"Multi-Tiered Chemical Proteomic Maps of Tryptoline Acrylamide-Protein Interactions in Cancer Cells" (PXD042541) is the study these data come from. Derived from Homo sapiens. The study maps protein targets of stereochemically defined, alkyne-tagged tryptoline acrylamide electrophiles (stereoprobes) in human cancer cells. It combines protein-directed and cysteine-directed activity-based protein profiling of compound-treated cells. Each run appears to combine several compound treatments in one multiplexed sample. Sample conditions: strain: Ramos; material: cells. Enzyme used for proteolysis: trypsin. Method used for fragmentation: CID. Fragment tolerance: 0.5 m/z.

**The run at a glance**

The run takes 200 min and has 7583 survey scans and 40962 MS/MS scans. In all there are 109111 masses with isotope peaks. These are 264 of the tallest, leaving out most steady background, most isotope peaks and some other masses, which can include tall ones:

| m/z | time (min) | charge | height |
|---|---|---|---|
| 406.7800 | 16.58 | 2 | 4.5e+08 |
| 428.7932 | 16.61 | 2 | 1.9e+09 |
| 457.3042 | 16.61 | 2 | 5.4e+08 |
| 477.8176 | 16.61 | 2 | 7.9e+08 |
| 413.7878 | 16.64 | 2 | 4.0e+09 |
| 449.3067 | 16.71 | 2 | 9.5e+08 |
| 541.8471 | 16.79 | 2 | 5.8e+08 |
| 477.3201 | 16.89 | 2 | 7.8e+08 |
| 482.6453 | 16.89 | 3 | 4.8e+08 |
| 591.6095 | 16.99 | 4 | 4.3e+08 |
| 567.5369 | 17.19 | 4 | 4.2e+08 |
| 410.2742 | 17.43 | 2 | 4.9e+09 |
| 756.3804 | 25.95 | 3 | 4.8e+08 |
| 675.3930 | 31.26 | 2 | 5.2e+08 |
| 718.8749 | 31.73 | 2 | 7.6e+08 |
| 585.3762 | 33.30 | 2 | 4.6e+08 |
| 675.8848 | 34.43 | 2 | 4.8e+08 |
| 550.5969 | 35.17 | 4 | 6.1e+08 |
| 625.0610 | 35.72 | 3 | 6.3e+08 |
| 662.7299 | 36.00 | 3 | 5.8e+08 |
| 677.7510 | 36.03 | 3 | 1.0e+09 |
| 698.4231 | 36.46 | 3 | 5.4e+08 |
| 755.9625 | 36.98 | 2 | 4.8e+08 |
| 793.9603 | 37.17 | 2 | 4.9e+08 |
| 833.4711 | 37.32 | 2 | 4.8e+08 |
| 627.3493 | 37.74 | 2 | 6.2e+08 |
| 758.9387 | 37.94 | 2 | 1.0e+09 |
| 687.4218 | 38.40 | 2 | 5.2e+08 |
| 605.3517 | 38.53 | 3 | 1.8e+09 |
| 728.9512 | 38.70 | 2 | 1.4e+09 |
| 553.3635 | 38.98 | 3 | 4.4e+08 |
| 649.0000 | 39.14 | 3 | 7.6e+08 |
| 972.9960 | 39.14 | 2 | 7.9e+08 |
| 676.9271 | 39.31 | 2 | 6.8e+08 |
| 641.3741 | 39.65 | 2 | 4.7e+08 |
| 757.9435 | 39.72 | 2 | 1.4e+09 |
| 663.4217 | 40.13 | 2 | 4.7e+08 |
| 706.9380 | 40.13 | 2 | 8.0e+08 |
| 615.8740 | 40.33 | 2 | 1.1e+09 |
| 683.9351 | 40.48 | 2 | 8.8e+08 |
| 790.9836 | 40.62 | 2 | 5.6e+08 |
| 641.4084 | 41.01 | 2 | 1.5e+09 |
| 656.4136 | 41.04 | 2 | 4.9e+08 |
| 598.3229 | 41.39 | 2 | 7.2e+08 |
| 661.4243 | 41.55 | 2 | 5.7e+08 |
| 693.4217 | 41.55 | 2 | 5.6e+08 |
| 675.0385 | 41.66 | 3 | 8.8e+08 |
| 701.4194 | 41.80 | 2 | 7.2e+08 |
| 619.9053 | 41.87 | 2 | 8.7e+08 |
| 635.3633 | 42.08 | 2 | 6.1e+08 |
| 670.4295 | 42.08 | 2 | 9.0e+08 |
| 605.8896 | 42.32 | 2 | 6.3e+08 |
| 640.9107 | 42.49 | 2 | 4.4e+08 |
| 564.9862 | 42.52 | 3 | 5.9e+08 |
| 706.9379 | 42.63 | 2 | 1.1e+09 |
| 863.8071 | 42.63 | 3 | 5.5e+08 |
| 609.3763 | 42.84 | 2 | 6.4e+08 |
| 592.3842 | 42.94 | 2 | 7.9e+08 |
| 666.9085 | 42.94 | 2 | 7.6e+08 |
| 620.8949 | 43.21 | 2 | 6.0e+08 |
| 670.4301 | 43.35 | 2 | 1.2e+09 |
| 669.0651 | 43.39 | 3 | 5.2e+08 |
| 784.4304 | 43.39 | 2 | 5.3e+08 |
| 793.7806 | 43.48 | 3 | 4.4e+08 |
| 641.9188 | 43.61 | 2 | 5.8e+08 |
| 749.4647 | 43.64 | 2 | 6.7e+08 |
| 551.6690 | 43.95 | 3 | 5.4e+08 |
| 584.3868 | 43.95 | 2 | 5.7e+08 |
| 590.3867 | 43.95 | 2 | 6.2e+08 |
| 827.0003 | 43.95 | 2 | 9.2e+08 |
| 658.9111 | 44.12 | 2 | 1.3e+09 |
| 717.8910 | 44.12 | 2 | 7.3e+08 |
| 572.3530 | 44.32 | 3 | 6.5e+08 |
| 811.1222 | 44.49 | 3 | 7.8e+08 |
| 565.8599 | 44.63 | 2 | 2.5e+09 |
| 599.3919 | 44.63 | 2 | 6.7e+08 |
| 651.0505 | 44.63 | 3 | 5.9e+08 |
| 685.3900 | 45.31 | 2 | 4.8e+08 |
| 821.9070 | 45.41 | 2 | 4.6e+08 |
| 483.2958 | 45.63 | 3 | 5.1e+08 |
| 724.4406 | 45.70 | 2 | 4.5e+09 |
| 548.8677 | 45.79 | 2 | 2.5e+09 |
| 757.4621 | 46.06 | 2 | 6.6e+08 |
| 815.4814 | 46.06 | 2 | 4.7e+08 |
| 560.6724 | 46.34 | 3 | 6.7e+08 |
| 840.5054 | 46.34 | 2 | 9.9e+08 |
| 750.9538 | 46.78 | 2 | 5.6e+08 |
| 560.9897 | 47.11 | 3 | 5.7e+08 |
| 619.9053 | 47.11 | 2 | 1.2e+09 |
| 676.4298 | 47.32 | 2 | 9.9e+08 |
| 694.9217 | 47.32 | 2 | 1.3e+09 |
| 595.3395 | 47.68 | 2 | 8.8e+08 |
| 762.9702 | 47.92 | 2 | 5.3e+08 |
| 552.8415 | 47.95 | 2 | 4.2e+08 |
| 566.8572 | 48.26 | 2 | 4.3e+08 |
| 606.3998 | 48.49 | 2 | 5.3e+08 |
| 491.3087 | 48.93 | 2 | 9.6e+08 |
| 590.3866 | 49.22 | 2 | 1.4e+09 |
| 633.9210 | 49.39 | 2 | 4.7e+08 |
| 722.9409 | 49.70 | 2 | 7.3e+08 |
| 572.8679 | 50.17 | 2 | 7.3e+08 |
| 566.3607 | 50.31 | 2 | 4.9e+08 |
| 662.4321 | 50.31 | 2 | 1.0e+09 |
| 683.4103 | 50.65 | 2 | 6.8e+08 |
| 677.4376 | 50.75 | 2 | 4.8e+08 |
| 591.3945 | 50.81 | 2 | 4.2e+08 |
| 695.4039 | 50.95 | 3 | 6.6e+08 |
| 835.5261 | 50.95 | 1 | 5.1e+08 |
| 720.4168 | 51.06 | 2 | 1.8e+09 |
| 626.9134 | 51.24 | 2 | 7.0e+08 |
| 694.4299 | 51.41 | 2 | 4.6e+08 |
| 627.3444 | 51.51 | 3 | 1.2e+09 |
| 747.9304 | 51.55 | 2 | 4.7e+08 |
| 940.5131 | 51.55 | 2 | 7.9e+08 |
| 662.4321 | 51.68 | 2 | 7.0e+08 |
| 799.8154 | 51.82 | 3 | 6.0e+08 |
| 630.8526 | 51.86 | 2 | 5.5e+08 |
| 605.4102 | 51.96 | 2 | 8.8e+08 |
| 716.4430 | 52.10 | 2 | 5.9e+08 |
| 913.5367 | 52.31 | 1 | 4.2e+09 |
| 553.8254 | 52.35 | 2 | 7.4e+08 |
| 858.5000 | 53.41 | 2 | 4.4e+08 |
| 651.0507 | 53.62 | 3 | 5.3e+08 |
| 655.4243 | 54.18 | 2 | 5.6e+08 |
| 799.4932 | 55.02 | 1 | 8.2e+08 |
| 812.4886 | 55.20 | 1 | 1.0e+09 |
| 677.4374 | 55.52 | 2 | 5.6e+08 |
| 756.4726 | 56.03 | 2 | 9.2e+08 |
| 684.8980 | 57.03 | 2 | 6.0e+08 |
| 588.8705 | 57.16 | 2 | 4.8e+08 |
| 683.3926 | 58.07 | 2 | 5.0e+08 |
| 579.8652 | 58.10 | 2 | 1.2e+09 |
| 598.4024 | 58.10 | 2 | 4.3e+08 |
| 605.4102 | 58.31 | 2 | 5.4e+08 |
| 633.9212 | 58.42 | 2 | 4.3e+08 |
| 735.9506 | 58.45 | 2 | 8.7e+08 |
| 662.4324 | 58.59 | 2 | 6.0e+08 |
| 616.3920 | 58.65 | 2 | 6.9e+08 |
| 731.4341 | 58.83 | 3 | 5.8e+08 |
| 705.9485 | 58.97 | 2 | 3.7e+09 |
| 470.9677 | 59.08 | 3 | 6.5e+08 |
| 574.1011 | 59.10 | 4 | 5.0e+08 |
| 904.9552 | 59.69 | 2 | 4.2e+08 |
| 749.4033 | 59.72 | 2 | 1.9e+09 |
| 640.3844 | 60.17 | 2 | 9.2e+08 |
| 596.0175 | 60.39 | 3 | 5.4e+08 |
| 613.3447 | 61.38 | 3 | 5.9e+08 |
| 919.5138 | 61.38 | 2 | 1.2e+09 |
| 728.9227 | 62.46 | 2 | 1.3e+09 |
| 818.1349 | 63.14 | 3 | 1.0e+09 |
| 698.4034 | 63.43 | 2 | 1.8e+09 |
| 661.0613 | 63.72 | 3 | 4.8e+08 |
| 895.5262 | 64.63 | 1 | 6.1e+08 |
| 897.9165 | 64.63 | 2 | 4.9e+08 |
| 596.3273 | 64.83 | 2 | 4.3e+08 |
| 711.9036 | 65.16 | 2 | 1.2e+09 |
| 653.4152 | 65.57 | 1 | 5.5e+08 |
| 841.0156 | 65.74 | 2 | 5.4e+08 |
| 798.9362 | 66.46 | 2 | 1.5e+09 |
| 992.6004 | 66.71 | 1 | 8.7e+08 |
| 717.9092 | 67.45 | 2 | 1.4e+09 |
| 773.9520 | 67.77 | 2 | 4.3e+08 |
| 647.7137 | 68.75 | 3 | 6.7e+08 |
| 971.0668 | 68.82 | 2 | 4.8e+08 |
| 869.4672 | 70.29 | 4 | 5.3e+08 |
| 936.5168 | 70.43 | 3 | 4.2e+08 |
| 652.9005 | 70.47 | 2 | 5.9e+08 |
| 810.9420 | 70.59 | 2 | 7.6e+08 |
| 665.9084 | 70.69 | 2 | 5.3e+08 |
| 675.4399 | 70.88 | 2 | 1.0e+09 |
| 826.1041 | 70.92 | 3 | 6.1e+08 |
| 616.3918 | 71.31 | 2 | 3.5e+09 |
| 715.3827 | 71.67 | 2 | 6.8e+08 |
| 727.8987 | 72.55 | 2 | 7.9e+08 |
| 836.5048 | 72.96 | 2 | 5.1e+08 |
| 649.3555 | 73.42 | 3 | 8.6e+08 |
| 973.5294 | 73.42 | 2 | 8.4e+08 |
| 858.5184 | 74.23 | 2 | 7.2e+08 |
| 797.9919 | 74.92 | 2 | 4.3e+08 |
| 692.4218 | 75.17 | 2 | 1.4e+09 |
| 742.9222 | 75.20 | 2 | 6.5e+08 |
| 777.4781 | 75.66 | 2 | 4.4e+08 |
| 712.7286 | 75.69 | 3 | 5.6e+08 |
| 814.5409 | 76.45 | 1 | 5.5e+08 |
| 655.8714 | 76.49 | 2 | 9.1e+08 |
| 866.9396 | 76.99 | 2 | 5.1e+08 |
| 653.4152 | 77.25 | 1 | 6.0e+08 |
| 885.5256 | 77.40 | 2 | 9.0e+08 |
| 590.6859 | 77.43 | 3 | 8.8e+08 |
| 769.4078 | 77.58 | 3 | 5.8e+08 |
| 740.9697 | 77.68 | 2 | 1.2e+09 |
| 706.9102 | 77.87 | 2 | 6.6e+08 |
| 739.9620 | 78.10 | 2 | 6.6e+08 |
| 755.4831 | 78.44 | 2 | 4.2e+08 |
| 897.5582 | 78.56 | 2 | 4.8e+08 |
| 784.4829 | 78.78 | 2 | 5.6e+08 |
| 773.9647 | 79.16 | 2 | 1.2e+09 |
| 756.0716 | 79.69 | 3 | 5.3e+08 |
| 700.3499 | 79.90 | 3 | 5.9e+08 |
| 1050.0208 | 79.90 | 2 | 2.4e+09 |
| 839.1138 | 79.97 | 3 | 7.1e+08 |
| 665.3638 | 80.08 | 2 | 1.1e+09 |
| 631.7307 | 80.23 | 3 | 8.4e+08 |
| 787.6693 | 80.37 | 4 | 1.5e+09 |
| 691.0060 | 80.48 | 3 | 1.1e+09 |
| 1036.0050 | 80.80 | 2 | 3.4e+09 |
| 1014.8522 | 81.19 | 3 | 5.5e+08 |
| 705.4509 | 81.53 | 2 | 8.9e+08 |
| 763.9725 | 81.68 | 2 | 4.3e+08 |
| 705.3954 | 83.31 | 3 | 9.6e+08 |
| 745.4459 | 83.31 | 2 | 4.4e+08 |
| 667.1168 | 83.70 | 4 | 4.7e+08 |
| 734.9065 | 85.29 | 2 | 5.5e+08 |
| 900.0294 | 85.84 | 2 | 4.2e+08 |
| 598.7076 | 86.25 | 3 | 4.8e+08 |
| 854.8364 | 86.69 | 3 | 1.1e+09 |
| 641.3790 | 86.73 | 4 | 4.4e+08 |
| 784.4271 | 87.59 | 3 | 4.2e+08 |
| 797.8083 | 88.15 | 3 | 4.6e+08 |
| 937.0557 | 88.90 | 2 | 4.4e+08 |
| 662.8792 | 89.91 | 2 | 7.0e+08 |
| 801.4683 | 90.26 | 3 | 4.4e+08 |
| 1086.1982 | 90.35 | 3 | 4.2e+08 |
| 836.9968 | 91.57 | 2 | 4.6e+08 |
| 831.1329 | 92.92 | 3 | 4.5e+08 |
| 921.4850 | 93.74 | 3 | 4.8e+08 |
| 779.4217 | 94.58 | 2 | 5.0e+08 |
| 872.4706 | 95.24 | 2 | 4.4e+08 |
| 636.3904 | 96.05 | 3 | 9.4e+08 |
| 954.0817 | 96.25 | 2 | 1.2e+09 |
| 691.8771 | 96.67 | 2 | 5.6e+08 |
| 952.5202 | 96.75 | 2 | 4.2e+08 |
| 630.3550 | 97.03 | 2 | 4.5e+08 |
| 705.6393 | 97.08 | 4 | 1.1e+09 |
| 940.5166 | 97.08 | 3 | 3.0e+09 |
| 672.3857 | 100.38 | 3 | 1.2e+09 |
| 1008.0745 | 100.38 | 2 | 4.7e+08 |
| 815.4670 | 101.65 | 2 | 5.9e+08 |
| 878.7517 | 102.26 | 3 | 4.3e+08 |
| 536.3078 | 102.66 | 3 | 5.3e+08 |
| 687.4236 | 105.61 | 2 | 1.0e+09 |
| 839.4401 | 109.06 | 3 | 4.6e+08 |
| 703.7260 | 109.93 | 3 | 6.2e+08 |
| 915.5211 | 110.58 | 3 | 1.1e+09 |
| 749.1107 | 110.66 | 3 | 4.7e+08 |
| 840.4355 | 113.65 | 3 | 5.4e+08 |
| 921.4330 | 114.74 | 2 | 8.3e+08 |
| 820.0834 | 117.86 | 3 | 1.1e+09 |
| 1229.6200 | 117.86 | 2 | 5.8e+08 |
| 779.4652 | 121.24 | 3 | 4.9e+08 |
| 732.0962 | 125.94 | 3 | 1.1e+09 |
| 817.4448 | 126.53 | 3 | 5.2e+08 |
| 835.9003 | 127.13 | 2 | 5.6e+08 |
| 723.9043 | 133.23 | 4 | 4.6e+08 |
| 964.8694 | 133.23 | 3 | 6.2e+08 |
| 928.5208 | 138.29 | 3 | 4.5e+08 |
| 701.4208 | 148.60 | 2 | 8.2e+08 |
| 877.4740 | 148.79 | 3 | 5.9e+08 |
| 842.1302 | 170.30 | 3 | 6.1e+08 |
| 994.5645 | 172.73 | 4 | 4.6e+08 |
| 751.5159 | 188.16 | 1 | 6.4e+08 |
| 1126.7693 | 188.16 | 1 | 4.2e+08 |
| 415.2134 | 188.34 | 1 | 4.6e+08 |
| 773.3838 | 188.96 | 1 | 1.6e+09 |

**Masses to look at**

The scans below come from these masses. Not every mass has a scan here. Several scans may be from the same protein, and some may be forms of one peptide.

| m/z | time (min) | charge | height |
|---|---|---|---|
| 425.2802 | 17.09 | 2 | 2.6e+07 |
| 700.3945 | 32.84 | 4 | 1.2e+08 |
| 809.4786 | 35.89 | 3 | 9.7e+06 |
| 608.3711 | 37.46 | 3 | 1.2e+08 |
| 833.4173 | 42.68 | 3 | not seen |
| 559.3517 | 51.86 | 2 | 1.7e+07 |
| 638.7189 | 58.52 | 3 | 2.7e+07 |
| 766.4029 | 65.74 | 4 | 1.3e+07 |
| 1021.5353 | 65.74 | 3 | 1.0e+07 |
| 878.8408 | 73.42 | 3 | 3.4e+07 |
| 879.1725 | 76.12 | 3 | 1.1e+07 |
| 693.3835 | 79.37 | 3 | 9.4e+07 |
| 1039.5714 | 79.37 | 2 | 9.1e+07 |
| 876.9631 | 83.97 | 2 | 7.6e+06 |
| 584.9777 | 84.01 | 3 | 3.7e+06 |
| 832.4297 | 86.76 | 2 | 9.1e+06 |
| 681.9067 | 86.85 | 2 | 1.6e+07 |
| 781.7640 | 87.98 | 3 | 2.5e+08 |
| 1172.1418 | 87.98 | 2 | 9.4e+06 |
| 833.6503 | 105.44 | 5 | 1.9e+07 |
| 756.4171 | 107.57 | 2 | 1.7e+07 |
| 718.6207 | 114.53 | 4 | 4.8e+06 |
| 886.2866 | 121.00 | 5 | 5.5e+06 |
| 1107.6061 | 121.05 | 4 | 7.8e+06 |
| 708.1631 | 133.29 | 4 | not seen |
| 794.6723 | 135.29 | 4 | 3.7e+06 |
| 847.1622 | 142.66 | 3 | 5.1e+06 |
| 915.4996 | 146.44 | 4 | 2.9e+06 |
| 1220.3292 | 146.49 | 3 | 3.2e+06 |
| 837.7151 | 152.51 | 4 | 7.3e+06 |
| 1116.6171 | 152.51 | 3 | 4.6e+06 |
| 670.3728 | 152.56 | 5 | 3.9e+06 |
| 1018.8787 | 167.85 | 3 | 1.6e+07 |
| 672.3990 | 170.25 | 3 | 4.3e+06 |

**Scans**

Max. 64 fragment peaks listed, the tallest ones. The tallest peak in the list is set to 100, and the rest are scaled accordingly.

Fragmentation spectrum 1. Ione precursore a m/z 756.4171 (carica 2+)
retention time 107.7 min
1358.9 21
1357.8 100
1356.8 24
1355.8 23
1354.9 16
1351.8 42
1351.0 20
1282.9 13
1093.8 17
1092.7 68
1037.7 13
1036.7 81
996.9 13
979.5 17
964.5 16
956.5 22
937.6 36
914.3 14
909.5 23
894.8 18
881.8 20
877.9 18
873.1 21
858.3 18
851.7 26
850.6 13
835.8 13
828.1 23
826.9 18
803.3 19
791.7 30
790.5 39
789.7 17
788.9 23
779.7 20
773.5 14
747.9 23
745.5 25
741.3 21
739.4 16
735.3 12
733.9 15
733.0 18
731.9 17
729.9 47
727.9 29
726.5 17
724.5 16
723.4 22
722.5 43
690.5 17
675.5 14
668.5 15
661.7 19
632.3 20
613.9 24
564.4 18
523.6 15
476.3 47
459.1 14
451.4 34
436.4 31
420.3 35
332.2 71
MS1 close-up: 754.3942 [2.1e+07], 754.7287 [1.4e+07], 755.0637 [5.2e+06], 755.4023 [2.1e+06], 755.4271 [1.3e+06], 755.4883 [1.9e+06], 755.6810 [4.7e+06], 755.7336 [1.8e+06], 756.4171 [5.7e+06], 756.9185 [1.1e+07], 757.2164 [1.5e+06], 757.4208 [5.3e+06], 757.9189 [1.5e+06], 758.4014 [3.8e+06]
Peptide call: [TMTpro]-DLQEFVPFGR - very strong, 99%
Peak annotations:
420.3 b1
476.3 y4
722.5 y6
723.4 y6 M+1
773.5 b4-17
790.5 b4
851.7 y7
937.6 b5
979.5 y8
1036.7 b6
1037.7 b6 M+1
1092.7 y9
1093.8 y9 M+1

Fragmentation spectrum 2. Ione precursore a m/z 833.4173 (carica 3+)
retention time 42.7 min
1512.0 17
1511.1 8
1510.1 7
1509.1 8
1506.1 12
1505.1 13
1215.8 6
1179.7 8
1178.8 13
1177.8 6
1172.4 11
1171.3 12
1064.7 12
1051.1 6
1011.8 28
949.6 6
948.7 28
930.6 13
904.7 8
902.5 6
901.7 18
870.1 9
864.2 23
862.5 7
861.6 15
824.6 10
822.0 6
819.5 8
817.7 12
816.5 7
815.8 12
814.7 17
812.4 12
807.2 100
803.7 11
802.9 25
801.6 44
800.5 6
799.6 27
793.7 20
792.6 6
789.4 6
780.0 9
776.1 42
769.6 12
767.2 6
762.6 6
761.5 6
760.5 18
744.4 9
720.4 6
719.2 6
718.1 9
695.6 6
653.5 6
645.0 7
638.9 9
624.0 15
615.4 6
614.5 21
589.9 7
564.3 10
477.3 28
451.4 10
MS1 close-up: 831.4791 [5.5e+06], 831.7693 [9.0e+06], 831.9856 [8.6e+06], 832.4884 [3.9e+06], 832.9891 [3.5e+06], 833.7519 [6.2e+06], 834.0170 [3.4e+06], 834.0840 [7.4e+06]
Peptide call: [TMTpro]-GDSPVTSPFQNYSSIHSQSR - very strong, 99%
Peak annotations:
451.4 y8^2+
477.3 y4 or b2
564.3 b3
589.9 y10^2+
614.5 y5
615.4 y5 M+1
645.0 y11-18^2+
718.1 b11^2+
760.5 b5
761.5 b5 M+1
767.2 y13-18^2+
776.1 y13^2+
799.6 b12^2+
814.7 y7
819.5 y14^2+
861.6 b6
862.5 b6 M+1
870.1 y15^2+
901.7 y8
902.5 y8 M+1
930.6 b7-18
948.7 b7
949.6 b7 M+1
1011.8 y18^2+ or b16^2+
1064.7 y9
1178.8 y10
1179.7 y10 M+1

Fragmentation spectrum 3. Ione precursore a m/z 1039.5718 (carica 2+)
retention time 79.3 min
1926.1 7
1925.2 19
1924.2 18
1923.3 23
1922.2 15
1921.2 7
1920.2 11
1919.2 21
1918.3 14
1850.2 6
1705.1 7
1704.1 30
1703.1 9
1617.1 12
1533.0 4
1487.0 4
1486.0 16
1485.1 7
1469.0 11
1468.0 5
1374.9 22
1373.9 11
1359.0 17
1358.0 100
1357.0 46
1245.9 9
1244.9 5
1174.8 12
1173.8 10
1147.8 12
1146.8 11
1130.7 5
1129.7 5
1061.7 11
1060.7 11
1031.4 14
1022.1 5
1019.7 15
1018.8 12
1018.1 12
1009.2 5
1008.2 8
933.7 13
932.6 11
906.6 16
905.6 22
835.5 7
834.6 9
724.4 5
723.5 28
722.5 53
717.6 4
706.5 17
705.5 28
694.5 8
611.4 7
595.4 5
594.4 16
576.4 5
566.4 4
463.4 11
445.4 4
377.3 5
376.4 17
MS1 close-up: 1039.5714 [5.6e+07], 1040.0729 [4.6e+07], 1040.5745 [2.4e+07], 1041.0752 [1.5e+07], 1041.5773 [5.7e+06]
Peptide call: [TMTpro]-ASMQPIQIAEGTGITTR - very strong, 99%
Peak annotations:
376.4 b1
377.3 y3
445.4 b2-18
463.4 b2
566.4 a3
576.4 b3-18
594.4 b3
595.4 b3 M+1
694.5 a4
705.5 y7
722.5 b4
723.5 b4 M+1
834.6 y8
905.6 y9
906.6 y9 M+1
932.6 b6
1018.8 y10
1060.7 b7
1129.7 y11-17
1146.8 y11
1173.8 b8
1244.9 b9
1357.0 y13
1373.9 b10
1468.0 y14-17
1485.1 y14
1703.1 y16

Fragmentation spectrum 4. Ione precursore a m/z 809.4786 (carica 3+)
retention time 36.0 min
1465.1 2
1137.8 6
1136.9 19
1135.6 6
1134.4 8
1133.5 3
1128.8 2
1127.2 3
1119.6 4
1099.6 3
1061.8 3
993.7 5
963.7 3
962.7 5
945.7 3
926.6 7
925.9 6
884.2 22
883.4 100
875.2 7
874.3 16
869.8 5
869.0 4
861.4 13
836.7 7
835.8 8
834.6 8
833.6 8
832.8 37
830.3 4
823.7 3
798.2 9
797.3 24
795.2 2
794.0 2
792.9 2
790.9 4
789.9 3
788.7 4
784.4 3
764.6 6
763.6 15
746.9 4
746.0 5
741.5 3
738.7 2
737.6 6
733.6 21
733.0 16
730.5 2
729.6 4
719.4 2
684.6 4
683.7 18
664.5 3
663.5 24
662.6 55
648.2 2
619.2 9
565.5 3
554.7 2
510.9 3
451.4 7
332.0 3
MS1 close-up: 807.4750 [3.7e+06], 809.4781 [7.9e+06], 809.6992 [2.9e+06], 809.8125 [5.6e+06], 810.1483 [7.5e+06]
Peptide call: [TMTpro]-K[TMTpro]PSVSEEVQATPNK[TMTpro] - very strong, 99%
Peak annotations:
451.4 y1
510.9 b4^2+
565.5 y2
619.2 b6^2+
662.6 y3
663.5 y3 M+1
683.7 b7^2+
733.0 b8^2+
737.6 b1
738.7 b1 M+1
763.6 y4
764.6 y4 M+1
797.3 y12^2+ or b9^2+
832.8 b10^2+
874.3 b11-18^2+
883.4 b11^2+
945.7 y6-17
962.7 y6
963.7 y6 M+1
1061.8 y7

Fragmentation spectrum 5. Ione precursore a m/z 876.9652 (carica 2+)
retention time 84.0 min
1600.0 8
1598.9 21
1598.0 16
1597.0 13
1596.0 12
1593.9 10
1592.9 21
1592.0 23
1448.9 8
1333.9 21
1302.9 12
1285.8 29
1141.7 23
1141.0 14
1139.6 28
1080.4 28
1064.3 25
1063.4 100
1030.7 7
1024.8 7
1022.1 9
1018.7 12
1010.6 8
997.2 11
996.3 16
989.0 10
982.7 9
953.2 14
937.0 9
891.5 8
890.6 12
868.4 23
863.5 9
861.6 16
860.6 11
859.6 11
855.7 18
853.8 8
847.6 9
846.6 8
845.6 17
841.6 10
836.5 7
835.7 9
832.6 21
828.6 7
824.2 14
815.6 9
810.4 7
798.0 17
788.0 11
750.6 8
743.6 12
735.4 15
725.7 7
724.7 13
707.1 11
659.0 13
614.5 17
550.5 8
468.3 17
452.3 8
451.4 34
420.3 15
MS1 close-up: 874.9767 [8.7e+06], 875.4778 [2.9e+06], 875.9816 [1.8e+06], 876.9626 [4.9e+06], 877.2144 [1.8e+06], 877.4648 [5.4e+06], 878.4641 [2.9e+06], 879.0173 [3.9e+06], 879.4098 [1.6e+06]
Peptide call: [TMTpro]-DWEQFEYK[TMTpro] - very strong, 99%
Peak annotations:
420.3 b1
451.4 y1
452.3 y1 M+1
614.5 y2
735.4 b3
743.6 y3
863.5 b4
890.6 y4
891.5 y4 M+1
1010.6 b5
1018.7 y5
1139.6 b6
1333.9 y7

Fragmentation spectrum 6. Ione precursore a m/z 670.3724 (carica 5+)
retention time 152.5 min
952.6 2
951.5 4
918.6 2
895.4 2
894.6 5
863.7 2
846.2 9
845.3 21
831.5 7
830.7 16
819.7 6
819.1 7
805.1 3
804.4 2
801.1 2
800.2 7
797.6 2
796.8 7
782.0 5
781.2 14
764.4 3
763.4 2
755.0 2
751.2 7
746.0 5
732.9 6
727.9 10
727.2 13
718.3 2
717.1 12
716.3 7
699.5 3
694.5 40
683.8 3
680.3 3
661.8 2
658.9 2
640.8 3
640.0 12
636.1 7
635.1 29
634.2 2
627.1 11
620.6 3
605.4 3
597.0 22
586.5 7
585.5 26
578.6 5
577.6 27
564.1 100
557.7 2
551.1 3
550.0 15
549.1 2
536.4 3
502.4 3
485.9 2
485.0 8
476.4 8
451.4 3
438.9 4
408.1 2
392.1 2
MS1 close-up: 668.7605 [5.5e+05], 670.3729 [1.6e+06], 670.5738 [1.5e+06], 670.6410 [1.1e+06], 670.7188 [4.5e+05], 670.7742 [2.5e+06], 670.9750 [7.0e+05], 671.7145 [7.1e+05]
Peptide call: [TMTpro]-DMETIGFAVYEVPPELVGQPAVHLK[TMTpro] - very strong, 99%
Peak annotations:
564.1 y2
694.5 y16^3+
727.2 y17^3+
781.2 b4
800.2 y4
801.1 y4 M+1
830.7 b12^2+
845.3 y13^2+

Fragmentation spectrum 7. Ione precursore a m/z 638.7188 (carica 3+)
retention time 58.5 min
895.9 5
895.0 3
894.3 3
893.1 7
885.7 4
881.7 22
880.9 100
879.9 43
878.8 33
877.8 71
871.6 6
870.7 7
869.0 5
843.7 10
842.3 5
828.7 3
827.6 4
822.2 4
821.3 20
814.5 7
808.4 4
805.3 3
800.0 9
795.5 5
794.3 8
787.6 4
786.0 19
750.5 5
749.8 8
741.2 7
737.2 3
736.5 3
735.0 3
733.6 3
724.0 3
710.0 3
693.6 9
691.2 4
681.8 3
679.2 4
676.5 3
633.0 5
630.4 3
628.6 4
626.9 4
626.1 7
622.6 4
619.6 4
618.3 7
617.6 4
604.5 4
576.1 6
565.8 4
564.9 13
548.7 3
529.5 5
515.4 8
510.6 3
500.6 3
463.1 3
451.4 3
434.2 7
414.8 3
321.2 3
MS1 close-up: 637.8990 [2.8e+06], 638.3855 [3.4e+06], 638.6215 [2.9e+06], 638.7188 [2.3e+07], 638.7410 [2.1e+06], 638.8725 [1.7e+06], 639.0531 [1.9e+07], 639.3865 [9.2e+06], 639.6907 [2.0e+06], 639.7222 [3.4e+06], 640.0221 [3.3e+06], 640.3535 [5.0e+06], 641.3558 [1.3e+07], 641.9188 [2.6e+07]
Peptide call: [TMTpro]-EK[TMTpro]YVQELAAVR - very strong, 98%
Peak annotations:
529.5 y5
564.9 b4^2+
693.6 b6^2+
821.3 b9^2+

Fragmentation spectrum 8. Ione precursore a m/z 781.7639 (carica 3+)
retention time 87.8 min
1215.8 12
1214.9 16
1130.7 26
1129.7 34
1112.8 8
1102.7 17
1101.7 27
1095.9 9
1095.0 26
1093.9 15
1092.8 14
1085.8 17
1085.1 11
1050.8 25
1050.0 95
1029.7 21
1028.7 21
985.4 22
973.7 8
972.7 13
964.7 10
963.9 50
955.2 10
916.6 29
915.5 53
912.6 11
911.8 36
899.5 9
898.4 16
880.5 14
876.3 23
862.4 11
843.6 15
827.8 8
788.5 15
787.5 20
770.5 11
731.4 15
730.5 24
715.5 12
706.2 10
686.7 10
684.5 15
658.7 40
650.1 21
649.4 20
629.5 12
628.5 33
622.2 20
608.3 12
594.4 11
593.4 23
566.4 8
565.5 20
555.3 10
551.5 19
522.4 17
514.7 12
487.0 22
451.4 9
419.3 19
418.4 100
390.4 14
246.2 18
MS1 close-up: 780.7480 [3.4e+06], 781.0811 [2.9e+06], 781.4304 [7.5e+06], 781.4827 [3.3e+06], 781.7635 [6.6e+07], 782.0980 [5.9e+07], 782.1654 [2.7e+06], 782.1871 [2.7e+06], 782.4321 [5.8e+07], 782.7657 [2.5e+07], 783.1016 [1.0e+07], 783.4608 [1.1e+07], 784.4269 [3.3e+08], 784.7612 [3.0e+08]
Peptide call: [TMTpro]-IPLSQEEITLQGHAFEAR - very strong, 99%
Peak annotations:
246.2 y2
390.4 a1
418.4 b1
419.3 b1 M+1
522.4 y4
565.5 y10^2+
593.4 y5
594.4 y5 M+1
622.2 y11^2+
628.5 b3
629.5 b3 M+1
658.7 b9^2+
686.7 y12^2+
706.2 b10-18^2+
730.5 y6
731.4 y6 M+1
787.5 y7
843.6 b5
876.3 b13^2+
911.8 b14^2+
915.5 y8
916.6 y8 M+1
963.9 y17^2+
972.7 b6
973.7 b6 M+1
985.4 b15^2+
1028.7 y9
1050.0 b16^2+
1085.1 b17^2+
1101.7 b7
1102.7 b7 M+1
1129.7 y10
1130.7 y10 M+1
1214.9 b8
1215.8 b8 M+1

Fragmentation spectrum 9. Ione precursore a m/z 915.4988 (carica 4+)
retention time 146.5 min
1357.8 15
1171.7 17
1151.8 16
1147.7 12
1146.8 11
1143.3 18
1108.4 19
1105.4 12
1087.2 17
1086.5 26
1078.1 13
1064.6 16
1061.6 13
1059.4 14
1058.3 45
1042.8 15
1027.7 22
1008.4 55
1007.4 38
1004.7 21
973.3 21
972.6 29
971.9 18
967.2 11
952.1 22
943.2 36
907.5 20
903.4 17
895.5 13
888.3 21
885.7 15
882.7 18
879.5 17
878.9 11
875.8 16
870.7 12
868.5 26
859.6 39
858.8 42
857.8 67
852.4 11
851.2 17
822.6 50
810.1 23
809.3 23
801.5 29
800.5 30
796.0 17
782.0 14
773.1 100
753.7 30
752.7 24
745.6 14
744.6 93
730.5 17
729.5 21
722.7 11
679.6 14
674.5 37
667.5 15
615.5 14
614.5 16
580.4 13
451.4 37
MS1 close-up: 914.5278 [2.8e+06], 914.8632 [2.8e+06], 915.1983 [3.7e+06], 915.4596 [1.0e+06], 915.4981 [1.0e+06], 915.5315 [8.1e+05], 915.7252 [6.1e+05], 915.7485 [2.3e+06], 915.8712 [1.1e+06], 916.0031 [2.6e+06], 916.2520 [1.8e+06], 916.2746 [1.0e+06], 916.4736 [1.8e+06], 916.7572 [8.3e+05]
Peptide call: [TMTpro]-QLQPASELWSSDGAAGLVGSLQEVTIHEK[TMTpro] - very strong, 99%
Peak annotations:
451.4 y1
580.4 y2
674.5 b3
744.6 y10^2+
773.1 y11^2+
822.6 y12^2+
888.3 b14^2+
907.5 y14^2+
943.2 y15^2+
952.1 b16^2+
1007.4 y17^2+
1008.4 b17^2+
1058.3 b18^2+
1064.6 y18^2+
1086.5 b19^2+
1108.4 y19^2+
1151.8 y20^2+
1171.7 b8
1357.8 b9

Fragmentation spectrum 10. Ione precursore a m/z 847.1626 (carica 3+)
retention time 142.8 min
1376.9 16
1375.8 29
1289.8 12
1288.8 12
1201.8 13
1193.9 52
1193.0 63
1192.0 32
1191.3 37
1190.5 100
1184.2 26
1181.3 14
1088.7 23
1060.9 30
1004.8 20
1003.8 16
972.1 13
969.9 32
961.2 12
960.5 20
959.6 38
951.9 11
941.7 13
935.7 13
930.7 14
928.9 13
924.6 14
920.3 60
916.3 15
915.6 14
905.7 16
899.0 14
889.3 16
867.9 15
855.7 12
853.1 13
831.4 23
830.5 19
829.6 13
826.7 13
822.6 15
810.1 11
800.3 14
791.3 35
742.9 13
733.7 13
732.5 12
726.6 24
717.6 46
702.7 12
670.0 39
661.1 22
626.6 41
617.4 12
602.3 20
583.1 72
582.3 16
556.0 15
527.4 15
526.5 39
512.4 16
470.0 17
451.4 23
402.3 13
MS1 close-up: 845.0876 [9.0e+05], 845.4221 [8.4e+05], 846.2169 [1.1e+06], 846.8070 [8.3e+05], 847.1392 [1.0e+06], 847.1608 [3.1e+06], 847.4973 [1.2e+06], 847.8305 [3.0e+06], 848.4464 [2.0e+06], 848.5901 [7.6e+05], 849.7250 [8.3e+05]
Peptide call: [TMTpro]-K[TMTpro]NSLISSLEEEVSILNR - very strong, 99%
Peak annotations:
402.3 y3
470.0 b3^2+
526.5 b4^2+
583.1 b5^2+
602.3 y5
626.6 b6^2+
670.0 b7^2+
717.6 b8-18^2+
726.6 b8^2+
791.3 b9^2+
830.5 y7
855.7 b10^2+
920.3 b11^2+
959.6 y8
960.5 y8 M+1
969.9 b12^2+
1060.9 b14-18^2+
1088.7 y9
1201.8 y10
1288.8 y11
1289.8 y11 M+1
1375.8 y12
1376.9 y12 M+1

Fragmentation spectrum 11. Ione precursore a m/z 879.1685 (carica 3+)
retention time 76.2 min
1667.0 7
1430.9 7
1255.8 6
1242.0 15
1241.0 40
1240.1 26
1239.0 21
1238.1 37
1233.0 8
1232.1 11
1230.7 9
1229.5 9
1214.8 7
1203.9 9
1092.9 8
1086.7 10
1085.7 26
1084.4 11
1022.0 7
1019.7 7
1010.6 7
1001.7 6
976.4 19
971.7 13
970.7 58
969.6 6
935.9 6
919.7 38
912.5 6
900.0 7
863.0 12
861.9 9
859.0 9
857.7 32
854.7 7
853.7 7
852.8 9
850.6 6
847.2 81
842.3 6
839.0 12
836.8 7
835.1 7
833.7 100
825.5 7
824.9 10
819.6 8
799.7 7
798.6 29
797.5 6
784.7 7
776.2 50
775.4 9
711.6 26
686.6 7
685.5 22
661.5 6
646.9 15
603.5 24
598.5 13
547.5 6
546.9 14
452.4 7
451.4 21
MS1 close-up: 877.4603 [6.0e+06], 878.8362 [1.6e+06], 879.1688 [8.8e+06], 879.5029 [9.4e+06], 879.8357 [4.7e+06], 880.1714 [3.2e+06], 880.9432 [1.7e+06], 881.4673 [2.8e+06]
Peptide call: [TMTpro]-K[TMTpro]INQLSEEN[Deamidated]GDLSFK[TMTpro] - very strong, 99%
Peak annotations:
451.4 y1
452.4 y1 M+1
546.9 b4^2+
598.5 y2
603.5 b5^2+
646.9 b6^2+
685.5 y3
686.6 y3 M+1
711.6 b7^2+
776.2 b8^2+
798.6 y4
799.7 y4 M+1
833.7 b9^2+
836.8 y12^2+
850.6 b2
861.9 b10^2+
919.7 b11^2+
970.7 y6
971.7 y6 M+1
976.4 b12^2+
1010.6 b13-18^2+
1019.7 b13^2+
1084.4 b14-18^2+
1085.7 y7
1086.7 y7 M+1
1092.9 b4
1214.8 y8
1430.9 y10

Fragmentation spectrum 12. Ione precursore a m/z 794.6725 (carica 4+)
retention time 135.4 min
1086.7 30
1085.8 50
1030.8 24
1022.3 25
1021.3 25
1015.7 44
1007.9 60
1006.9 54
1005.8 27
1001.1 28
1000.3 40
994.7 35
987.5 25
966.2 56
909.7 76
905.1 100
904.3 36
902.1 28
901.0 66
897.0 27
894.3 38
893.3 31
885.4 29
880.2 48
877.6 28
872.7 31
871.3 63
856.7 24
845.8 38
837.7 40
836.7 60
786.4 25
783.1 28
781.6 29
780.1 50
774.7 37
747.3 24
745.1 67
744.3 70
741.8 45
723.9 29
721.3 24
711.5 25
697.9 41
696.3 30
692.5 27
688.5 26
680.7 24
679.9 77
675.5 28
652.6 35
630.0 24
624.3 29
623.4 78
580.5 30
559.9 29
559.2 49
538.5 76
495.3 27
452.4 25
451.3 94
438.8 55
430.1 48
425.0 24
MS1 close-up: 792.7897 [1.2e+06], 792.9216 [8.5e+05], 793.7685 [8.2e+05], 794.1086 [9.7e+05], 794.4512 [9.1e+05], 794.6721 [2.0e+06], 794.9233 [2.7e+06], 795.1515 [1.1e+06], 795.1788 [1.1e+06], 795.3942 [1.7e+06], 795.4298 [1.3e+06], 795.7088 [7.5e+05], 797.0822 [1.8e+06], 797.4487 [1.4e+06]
Peptide call: [TMTpro]-EFASHLQQLQDALNELTEEHSK[TMTpro] - very strong, 99%
Peak annotations:
438.8 b5^2+
451.3 y1
452.4 y1 M+1
495.3 b6^2+
538.5 y2
623.4 b8^2+
675.5 y3
679.9 b9^2+
721.3 b4-18
786.4 y4-18
845.8 y12^2+
909.7 y13^2+
966.2 y14^2+

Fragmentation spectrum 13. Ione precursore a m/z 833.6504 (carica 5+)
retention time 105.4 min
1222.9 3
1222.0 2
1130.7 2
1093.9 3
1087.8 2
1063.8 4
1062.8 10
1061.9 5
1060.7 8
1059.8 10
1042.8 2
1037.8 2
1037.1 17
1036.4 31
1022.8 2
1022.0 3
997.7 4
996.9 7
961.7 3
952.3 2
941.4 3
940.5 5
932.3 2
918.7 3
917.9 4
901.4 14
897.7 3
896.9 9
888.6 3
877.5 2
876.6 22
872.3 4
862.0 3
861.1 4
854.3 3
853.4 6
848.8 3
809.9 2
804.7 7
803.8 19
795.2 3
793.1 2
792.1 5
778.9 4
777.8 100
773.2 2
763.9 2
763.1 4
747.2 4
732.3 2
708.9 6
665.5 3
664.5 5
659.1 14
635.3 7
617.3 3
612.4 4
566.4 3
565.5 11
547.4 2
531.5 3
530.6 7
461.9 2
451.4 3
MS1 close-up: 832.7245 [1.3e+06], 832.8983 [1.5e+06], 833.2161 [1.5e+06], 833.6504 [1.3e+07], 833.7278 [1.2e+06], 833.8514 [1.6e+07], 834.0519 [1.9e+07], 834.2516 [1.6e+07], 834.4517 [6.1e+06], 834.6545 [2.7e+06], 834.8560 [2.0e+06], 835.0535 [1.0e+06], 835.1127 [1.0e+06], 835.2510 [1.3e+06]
Peptide call: [TMTpro]-SREEDPTLTEEEISAMYSSVNK[TMTpro]PGQLVNK[TMTpro] - very strong, 99%
Peak annotations:
451.4 y1
565.5 y2
566.4 y2 M+1
664.5 y3
665.5 y3 M+1
777.8 y4
778.9 y4 M+1
803.8 y9^2+
896.9 y11^2+
1059.8 y7
1060.7 y7 M+1
1222.9 y17^2+

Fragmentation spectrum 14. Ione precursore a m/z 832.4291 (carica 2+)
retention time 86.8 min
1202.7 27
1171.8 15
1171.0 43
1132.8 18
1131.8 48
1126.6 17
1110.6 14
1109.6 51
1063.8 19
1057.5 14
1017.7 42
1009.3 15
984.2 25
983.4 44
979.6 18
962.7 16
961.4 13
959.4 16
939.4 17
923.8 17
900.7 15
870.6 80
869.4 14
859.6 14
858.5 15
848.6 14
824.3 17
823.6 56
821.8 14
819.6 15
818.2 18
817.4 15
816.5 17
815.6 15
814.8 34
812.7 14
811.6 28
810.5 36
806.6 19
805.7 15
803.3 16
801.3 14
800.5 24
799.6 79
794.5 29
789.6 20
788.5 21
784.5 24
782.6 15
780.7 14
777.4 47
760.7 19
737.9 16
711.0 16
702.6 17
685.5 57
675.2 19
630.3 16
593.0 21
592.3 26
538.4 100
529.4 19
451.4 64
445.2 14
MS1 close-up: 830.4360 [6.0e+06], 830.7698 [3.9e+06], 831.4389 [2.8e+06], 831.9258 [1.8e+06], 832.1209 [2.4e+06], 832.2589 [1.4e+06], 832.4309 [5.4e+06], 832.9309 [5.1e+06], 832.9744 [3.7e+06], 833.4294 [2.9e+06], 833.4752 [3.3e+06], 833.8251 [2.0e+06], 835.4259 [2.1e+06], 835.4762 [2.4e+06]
Peptide call: QDAFANFANFSK[TMTpro] - very strong, 99%
Peak annotations:
445.2 b4-17
451.4 y1
538.4 y2
685.5 y3
711.0 y10^2+
777.4 b7-17
782.6 y4-17
794.5 b7
799.6 y4
800.5 y4 M+1
823.6 parent-18^2+
870.6 y5
961.4 b9-18
979.6 b9
1017.7 y6
1126.6 b10
1131.8 y7
1132.8 y7 M+1
1202.7 y8

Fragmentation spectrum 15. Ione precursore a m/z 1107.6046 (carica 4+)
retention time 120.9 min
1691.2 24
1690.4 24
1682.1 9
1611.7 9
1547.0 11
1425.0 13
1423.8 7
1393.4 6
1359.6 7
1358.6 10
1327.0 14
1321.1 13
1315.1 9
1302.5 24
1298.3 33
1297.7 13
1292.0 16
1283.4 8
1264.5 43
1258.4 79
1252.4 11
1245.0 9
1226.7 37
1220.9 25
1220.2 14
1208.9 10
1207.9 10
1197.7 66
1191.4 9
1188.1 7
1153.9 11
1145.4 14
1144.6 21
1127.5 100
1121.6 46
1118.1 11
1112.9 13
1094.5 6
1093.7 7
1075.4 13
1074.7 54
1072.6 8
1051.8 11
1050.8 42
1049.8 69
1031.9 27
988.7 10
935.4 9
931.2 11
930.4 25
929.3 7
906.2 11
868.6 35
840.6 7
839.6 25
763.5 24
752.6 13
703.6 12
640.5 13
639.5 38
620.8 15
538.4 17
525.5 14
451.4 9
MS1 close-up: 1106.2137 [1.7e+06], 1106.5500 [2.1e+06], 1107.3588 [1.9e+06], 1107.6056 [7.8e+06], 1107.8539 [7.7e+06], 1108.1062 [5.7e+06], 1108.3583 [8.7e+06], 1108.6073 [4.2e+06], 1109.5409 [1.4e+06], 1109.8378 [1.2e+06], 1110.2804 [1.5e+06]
Peptide call: [TMTpro]-SREPQAK[TMTpro]PQLDLSIDSLDLSC[Carbamidomethyl]EEGTPLSITSK[TMTpro] - strong, 90%
Peak annotations:
451.4 y1
525.5 y7^2+
538.4 y2
639.5 y3
640.5 y3 M+1
703.6 b7^2+
752.6 y4
839.6 y5
840.6 y5 M+1
868.6 b18^3+
906.2 b19^3+
930.4 b11^2+
988.7 b21^3+
1049.8 y7
1050.8 y7 M+1
1093.7 b24^3+
1144.6 b15^2+
1188.1 b16^2+
1207.9 y9
1297.7 b30^3+
1358.6 b19^2+

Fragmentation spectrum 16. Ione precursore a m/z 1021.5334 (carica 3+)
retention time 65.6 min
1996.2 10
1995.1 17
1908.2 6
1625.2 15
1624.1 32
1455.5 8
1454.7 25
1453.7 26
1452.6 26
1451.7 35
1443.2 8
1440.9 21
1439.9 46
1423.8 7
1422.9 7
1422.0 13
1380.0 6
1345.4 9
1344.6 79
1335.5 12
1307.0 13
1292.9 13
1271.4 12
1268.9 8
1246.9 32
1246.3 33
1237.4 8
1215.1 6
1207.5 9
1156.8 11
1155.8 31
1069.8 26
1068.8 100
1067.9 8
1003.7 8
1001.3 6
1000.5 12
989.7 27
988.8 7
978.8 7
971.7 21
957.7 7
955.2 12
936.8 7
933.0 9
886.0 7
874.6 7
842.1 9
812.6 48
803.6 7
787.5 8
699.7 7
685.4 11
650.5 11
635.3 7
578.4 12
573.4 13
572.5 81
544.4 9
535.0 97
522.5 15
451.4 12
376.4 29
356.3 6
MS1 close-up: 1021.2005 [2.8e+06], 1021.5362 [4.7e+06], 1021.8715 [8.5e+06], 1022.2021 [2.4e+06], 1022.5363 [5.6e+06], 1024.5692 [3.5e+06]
Peptide call: [TMTpro]-APVPSTC[Carbamidomethyl]SSTFPEELSPPSHQAK[TMTpro] - very strong, 99%
Peak annotations:
376.4 b1
451.4 y1
522.5 y2
535.0 y7^2+
544.4 a3
572.5 b3
573.4 b3 M+1
578.4 y8^2+
635.3 y9^2+
650.5 y3
699.7 y10^2+
787.5 y4
803.6 y12-18^2+
812.6 y12^2+
874.6 y5
886.0 y13^2+
936.8 y14^2+
971.7 y6
1068.8 y7
1069.8 y7 M+1
1155.8 y8
1156.8 y8 M+1
1207.5 b20^2+
1237.4 y20-18^2+
1246.3 y20^2+
1268.9 y9
1271.4 b21^2+
1292.9 b10
1307.0 b22^2+
1335.5 y22-18^2+
1344.6 y22^2+
1380.0 y10-18
1439.9 b11
1440.9 b11 M+1
1624.1 y12
1625.2 y12 M+1
1908.2 b15
1995.1 b16
1996.2 b16 M+1

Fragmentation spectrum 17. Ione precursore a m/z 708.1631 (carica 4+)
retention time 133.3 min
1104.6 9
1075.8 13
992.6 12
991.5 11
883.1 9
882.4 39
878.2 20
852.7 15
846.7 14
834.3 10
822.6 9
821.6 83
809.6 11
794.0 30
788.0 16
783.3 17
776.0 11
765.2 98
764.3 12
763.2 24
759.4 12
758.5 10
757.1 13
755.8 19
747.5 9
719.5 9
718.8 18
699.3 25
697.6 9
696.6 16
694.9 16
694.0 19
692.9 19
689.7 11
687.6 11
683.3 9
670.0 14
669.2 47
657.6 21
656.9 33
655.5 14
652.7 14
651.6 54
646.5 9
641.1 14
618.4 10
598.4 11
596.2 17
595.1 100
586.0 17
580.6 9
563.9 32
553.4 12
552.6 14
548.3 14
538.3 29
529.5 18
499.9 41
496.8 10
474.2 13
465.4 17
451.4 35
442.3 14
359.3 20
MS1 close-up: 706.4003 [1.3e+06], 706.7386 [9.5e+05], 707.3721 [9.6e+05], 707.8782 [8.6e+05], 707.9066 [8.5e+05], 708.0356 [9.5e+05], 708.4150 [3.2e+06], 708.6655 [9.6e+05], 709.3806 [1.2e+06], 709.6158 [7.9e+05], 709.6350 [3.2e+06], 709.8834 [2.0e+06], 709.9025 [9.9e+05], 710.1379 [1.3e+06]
Peptide call: [TMTpro]-VLEAETQILTDWQDK[TMTpro]K[TMTpro] - very strong, 99%
Peak annotations:
451.4 y1
499.9 y3^2+
563.9 y4^2+
586.0 b8-18^2+ or y9^3+
595.1 b8^2+
618.4 a3
646.5 b3
651.6 b9^2+
656.9 y5^2+
759.4 b11^2+
765.2 y7^2+
821.6 y8^2+
846.7 b5
852.7 b12^2+
878.2 y9^2+
992.6 y11^2+
1075.8 b7

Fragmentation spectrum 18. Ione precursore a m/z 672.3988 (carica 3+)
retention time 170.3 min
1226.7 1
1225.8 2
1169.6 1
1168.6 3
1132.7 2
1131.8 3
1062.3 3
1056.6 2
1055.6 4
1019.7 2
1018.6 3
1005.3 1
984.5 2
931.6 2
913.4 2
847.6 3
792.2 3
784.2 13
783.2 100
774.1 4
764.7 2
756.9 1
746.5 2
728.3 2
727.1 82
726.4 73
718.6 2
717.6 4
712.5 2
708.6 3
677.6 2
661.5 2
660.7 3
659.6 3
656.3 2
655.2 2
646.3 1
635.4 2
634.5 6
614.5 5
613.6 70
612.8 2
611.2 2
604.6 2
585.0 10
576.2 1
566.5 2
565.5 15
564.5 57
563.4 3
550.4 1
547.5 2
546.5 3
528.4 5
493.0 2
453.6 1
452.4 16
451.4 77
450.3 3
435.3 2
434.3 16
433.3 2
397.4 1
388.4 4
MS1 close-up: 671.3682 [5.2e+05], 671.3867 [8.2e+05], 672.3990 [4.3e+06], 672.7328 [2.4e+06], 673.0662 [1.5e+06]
Peptide call: [TMTpro]-ESLC[Trioxidation]QAALGLILK[TMTpro] - strong, 85%; none of these - very weak, 15%
Peak annotations:
434.3 b1
435.3 b1 M+1
451.4 y1
452.4 y1 M+1
528.4 b7^2+
546.5 y2-18
547.5 y2-18 M+1
564.5 y2
565.5 y2 M+1
585.0 b8^2+
604.6 b9-18^2+
613.6 b9^2+
634.5 b3
635.4 b3 M+1
659.6 y3-18
677.6 y3
717.6 b11-18^2+
726.4 b11^2+
774.1 b12-18^2+
783.2 b12^2+
847.6 y5
984.5 b6
1055.6 b7
1056.6 b7 M+1
1168.6 b8
1169.6 b8 M+1
1225.8 b9
1226.7 b9 M+1

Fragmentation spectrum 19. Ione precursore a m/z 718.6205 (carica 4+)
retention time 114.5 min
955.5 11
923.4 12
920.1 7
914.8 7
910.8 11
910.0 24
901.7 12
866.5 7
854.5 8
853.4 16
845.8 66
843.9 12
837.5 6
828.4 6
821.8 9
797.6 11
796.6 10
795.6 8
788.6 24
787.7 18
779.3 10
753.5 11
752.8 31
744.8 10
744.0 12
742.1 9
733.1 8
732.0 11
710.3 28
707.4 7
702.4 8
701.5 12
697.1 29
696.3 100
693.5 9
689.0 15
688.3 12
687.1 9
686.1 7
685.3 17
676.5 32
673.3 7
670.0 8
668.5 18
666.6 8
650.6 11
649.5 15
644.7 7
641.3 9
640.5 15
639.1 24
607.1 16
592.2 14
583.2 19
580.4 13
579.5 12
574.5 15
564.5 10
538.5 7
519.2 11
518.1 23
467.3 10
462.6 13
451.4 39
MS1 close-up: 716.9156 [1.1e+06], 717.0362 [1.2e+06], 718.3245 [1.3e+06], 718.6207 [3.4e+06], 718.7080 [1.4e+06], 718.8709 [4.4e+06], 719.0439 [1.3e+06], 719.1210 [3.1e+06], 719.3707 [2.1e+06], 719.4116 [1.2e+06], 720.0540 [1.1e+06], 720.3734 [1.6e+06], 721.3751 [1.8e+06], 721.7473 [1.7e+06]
Against scan 12, this peptide measures about 304.21 Da lighter. Shared peaks include scan 12's y1, y2 and y12^2+.
Peptide call: EFASHLQQLQDALNELTEEHSK[TMTpro] - very strong, 99%
Peak annotations:
451.4 y1
538.5 y2
649.5 b11^2+
685.3 b6
686.1 b6 M+1
696.3 y9^2+
752.8 y10^2+
845.8 y12^2+
923.4 b8-18

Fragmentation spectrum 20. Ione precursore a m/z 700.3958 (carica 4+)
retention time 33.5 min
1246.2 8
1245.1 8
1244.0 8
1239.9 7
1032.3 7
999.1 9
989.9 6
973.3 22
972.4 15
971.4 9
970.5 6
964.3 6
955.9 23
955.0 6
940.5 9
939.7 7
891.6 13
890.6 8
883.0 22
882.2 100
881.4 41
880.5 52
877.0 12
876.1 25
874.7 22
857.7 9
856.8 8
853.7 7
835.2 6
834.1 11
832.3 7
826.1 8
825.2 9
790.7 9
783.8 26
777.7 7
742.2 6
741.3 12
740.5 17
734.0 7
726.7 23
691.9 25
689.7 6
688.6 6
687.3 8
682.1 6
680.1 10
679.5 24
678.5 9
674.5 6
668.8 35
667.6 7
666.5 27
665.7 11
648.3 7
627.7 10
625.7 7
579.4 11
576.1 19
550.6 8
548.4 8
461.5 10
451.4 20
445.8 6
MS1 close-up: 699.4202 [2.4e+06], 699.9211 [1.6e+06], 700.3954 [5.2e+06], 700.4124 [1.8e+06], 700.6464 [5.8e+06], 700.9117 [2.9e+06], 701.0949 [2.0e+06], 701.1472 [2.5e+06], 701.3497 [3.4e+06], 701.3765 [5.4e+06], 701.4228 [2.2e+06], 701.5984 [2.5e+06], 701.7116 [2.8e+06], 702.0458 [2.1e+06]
Peptide call: [TMTpro]-K[TMTpro]ALGGDVSDQSLESHSQK[TMTpro] - very strong, 99%
Peak annotations:
445.8 y5^2+
451.4 y1
461.5 b3^2+
550.6 y12^3+
576.1 b6^2+
579.4 y2
625.7 b7^2+
666.5 y3
667.6 y3 M+1
668.8 b8^2+
674.5 y9^2+
726.7 b9^2+
783.8 b17^3+
790.7 b10^2+ or b2-18
825.2 y12^2+ or b11-18^2+
834.1 b11^2+
890.6 y5
939.7 y15^2+

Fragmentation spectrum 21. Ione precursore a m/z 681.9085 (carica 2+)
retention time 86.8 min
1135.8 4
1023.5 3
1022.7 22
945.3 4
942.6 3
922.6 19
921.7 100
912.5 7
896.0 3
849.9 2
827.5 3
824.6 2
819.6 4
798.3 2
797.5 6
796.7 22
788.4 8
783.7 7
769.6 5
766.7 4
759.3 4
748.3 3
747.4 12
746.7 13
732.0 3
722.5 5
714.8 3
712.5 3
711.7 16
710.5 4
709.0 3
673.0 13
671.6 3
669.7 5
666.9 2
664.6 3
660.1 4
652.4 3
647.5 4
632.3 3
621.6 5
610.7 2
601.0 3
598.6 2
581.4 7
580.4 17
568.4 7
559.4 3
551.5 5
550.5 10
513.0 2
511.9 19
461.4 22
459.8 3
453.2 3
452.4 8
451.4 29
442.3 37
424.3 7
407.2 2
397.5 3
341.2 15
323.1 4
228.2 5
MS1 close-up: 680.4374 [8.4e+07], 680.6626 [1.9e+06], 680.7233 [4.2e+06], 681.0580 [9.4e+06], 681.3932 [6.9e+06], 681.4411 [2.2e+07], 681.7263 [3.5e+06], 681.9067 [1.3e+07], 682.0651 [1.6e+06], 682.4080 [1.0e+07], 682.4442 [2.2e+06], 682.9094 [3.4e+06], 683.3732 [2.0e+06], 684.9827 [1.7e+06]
Peptide call: not identified

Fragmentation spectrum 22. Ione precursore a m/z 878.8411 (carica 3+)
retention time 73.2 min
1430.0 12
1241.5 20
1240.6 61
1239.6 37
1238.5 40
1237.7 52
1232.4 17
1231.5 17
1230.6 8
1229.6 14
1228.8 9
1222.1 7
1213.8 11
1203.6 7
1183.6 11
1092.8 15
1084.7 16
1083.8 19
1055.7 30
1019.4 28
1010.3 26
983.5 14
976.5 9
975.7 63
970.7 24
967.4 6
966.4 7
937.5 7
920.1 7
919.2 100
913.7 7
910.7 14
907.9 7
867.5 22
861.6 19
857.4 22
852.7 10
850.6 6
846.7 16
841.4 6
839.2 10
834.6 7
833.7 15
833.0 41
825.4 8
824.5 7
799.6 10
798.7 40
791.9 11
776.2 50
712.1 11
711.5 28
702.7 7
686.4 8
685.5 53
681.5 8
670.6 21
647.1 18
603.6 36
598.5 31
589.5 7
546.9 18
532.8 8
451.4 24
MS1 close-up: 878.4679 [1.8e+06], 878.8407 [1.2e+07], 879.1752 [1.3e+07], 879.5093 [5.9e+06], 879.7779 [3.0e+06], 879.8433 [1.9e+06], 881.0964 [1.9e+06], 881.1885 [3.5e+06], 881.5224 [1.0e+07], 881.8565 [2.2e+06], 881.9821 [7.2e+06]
Relative to scan 11, the neutral mass is about 0.98 Da lighter. Recurring here: scan 11's b10^2+, b11^2+, b13^2+, y1, y2, y3, y4 and y6.
Peptide call: [TMTpro]-K[TMTpro]INQLSEENGDLSFK[TMTpro] - very strong, 99%
Peak annotations:
451.4 y1
546.9 b4^2+
598.5 y2
603.6 b5^2+
647.1 b6^2+
685.5 y3
686.4 y3 M+1
702.7 b7-18^2+
711.5 b7^2+
776.2 b8^2+
798.7 y4
799.6 y4 M+1
833.0 b9^2+
850.6 b2
852.7 b10-18^2+
861.6 b10^2+
913.7 y5
919.2 b11^2+
970.7 y6
975.7 b12^2+
1010.3 b13-18^2+
1019.4 b13^2+
1083.8 b14-18^2+
1092.8 b4 or b14^2+
1213.8 y8

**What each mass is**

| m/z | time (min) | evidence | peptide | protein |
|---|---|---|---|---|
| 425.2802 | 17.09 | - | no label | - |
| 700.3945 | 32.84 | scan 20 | [TMTpro]-K[TMTpro]ALGGDVSDQSLESHSQK[TMTpro] | GPATCH8 |
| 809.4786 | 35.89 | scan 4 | [TMTpro]-K[TMTpro]PSVSEEVQATPNK[TMTpro] | GPATCH8 |
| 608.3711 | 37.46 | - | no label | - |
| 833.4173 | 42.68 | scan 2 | [TMTpro]-GDSPVTSPFQNYSSIHSQSR | ANAPC1 |
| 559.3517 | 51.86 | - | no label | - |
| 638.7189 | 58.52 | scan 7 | [TMTpro]-EK[TMTpro]YVQELAAVR | NUMA1 |
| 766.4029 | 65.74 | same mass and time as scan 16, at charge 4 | [TMTpro]-APVPSTC[Carbamidomethyl]SSTFPEELSPPSHQAK[TMTpro] | NUMA1 |
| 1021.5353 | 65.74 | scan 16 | [TMTpro]-APVPSTC[Carbamidomethyl]SSTFPEELSPPSHQAK[TMTpro] | NUMA1 |
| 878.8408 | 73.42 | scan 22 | [TMTpro]-K[TMTpro]INQLSEENGDLSFK[TMTpro] | NUMA1 |
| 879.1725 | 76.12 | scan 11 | [TMTpro]-K[TMTpro]INQLSEEN[Deamidated]GDLSFK[TMTpro] | NUMA1 |
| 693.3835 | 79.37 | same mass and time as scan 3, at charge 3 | [TMTpro]-ASMQPIQIAEGTGITTR | NUMA1 |
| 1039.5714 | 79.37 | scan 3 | [TMTpro]-ASMQPIQIAEGTGITTR | NUMA1 |
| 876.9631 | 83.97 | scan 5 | [TMTpro]-DWEQFEYK[TMTpro] | NUMA1 |
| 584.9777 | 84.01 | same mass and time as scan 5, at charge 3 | [TMTpro]-DWEQFEYK[TMTpro] | NUMA1 |
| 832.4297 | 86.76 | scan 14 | QDAFANFANFSK[TMTpro] | CLINT1 |
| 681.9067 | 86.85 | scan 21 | no label | - |
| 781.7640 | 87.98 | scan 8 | [TMTpro]-IPLSQEEITLQGHAFEAR | MCCC1 |
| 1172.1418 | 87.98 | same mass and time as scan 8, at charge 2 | [TMTpro]-IPLSQEEITLQGHAFEAR | MCCC1 |
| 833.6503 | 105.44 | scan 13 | [TMTpro]-SREEDPTLTEEEISAMYSSVNK[TMTpro]PGQLVNK[TMTpro] | PAG1 |
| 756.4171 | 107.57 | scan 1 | [TMTpro]-DLQEFVPFGR | ANAPC1 |
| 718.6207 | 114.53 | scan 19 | EFASHLQQLQDALNELTEEHSK[TMTpro] | NUMA1 |
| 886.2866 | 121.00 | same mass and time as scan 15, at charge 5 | [TMTpro]-SREPQAK[TMTpro]PQLDLSIDSLDLSC[Carbamidomethyl]EEGTPLSITSK[TMTpro] | NUMA1 |
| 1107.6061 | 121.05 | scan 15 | [TMTpro]-SREPQAK[TMTpro]PQLDLSIDSLDLSC[Carbamidomethyl]EEGTPLSITSK[TMTpro] | NUMA1 |
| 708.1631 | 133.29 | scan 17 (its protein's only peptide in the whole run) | [TMTpro]-VLEAETQILTDWQDK[TMTpro]K[TMTpro] | TADA3 (rests on one peptide) |
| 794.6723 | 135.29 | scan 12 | [TMTpro]-EFASHLQQLQDALNELTEEHSK[TMTpro] | NUMA1 |
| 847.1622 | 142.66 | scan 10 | [TMTpro]-K[TMTpro]NSLISSLEEEVSILNR | NUMA1 |
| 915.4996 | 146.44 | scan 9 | [TMTpro]-QLQPASELWSSDGAAGLVGSLQEVTIHEK[TMTpro] | ANAPC1 |
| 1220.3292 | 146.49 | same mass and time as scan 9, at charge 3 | [TMTpro]-QLQPASELWSSDGAAGLVGSLQEVTIHEK[TMTpro] | ANAPC1 |
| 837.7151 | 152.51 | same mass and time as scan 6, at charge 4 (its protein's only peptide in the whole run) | [TMTpro]-DMETIGFAVYEVPPELVGQPAVHLK[TMTpro] | CAPN1 (rests on one peptide) |
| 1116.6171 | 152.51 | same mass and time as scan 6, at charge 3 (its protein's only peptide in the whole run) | [TMTpro]-DMETIGFAVYEVPPELVGQPAVHLK[TMTpro] | CAPN1 (rests on one peptide) |
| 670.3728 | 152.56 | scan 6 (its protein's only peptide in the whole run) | [TMTpro]-DMETIGFAVYEVPPELVGQPAVHLK[TMTpro] | CAPN1 (rests on one peptide) |
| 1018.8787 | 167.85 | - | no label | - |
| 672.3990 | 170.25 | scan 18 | [TMTpro]-ESLC[Trioxidation]QAALGLILK[TMTpro] | MCCC1 |

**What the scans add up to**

- Scans 1, 2 and 9: 3 peptides of Anaphase-promoting complex subunit 1 (ANAPC1, Q9H1A4). These scans cover residues 16-25, 41-69 and 311-330 of its 1944 residues.
- Scans 3, 5, 7, 10, 11, 12, 15, 16, 19 and 22: 8 peptides of Nuclear mitotic apparatus protein 1 (NUMA1, Q14980). These scans cover residues 115-122, 154-176, 312-326, 329-350, 1223-1239, 1474-1484, 1709-1740 and 1968-1984 of its 2115 residues.
- Scans 4 and 20: 2 peptides of G patch domain-containing protein 8 (GPATCH8, Q9UKJ3). These scans cover residues 484-501 and 1105-1118 of its 1502 residues.
- Scans 8 and 18: 2 peptides of Methylcrotonoyl-CoA carboxylase subunit alpha, mitochondrial (MCCC1, Q96RQ3). These scans cover residues 368-385 and 506-518 of its 725 residues.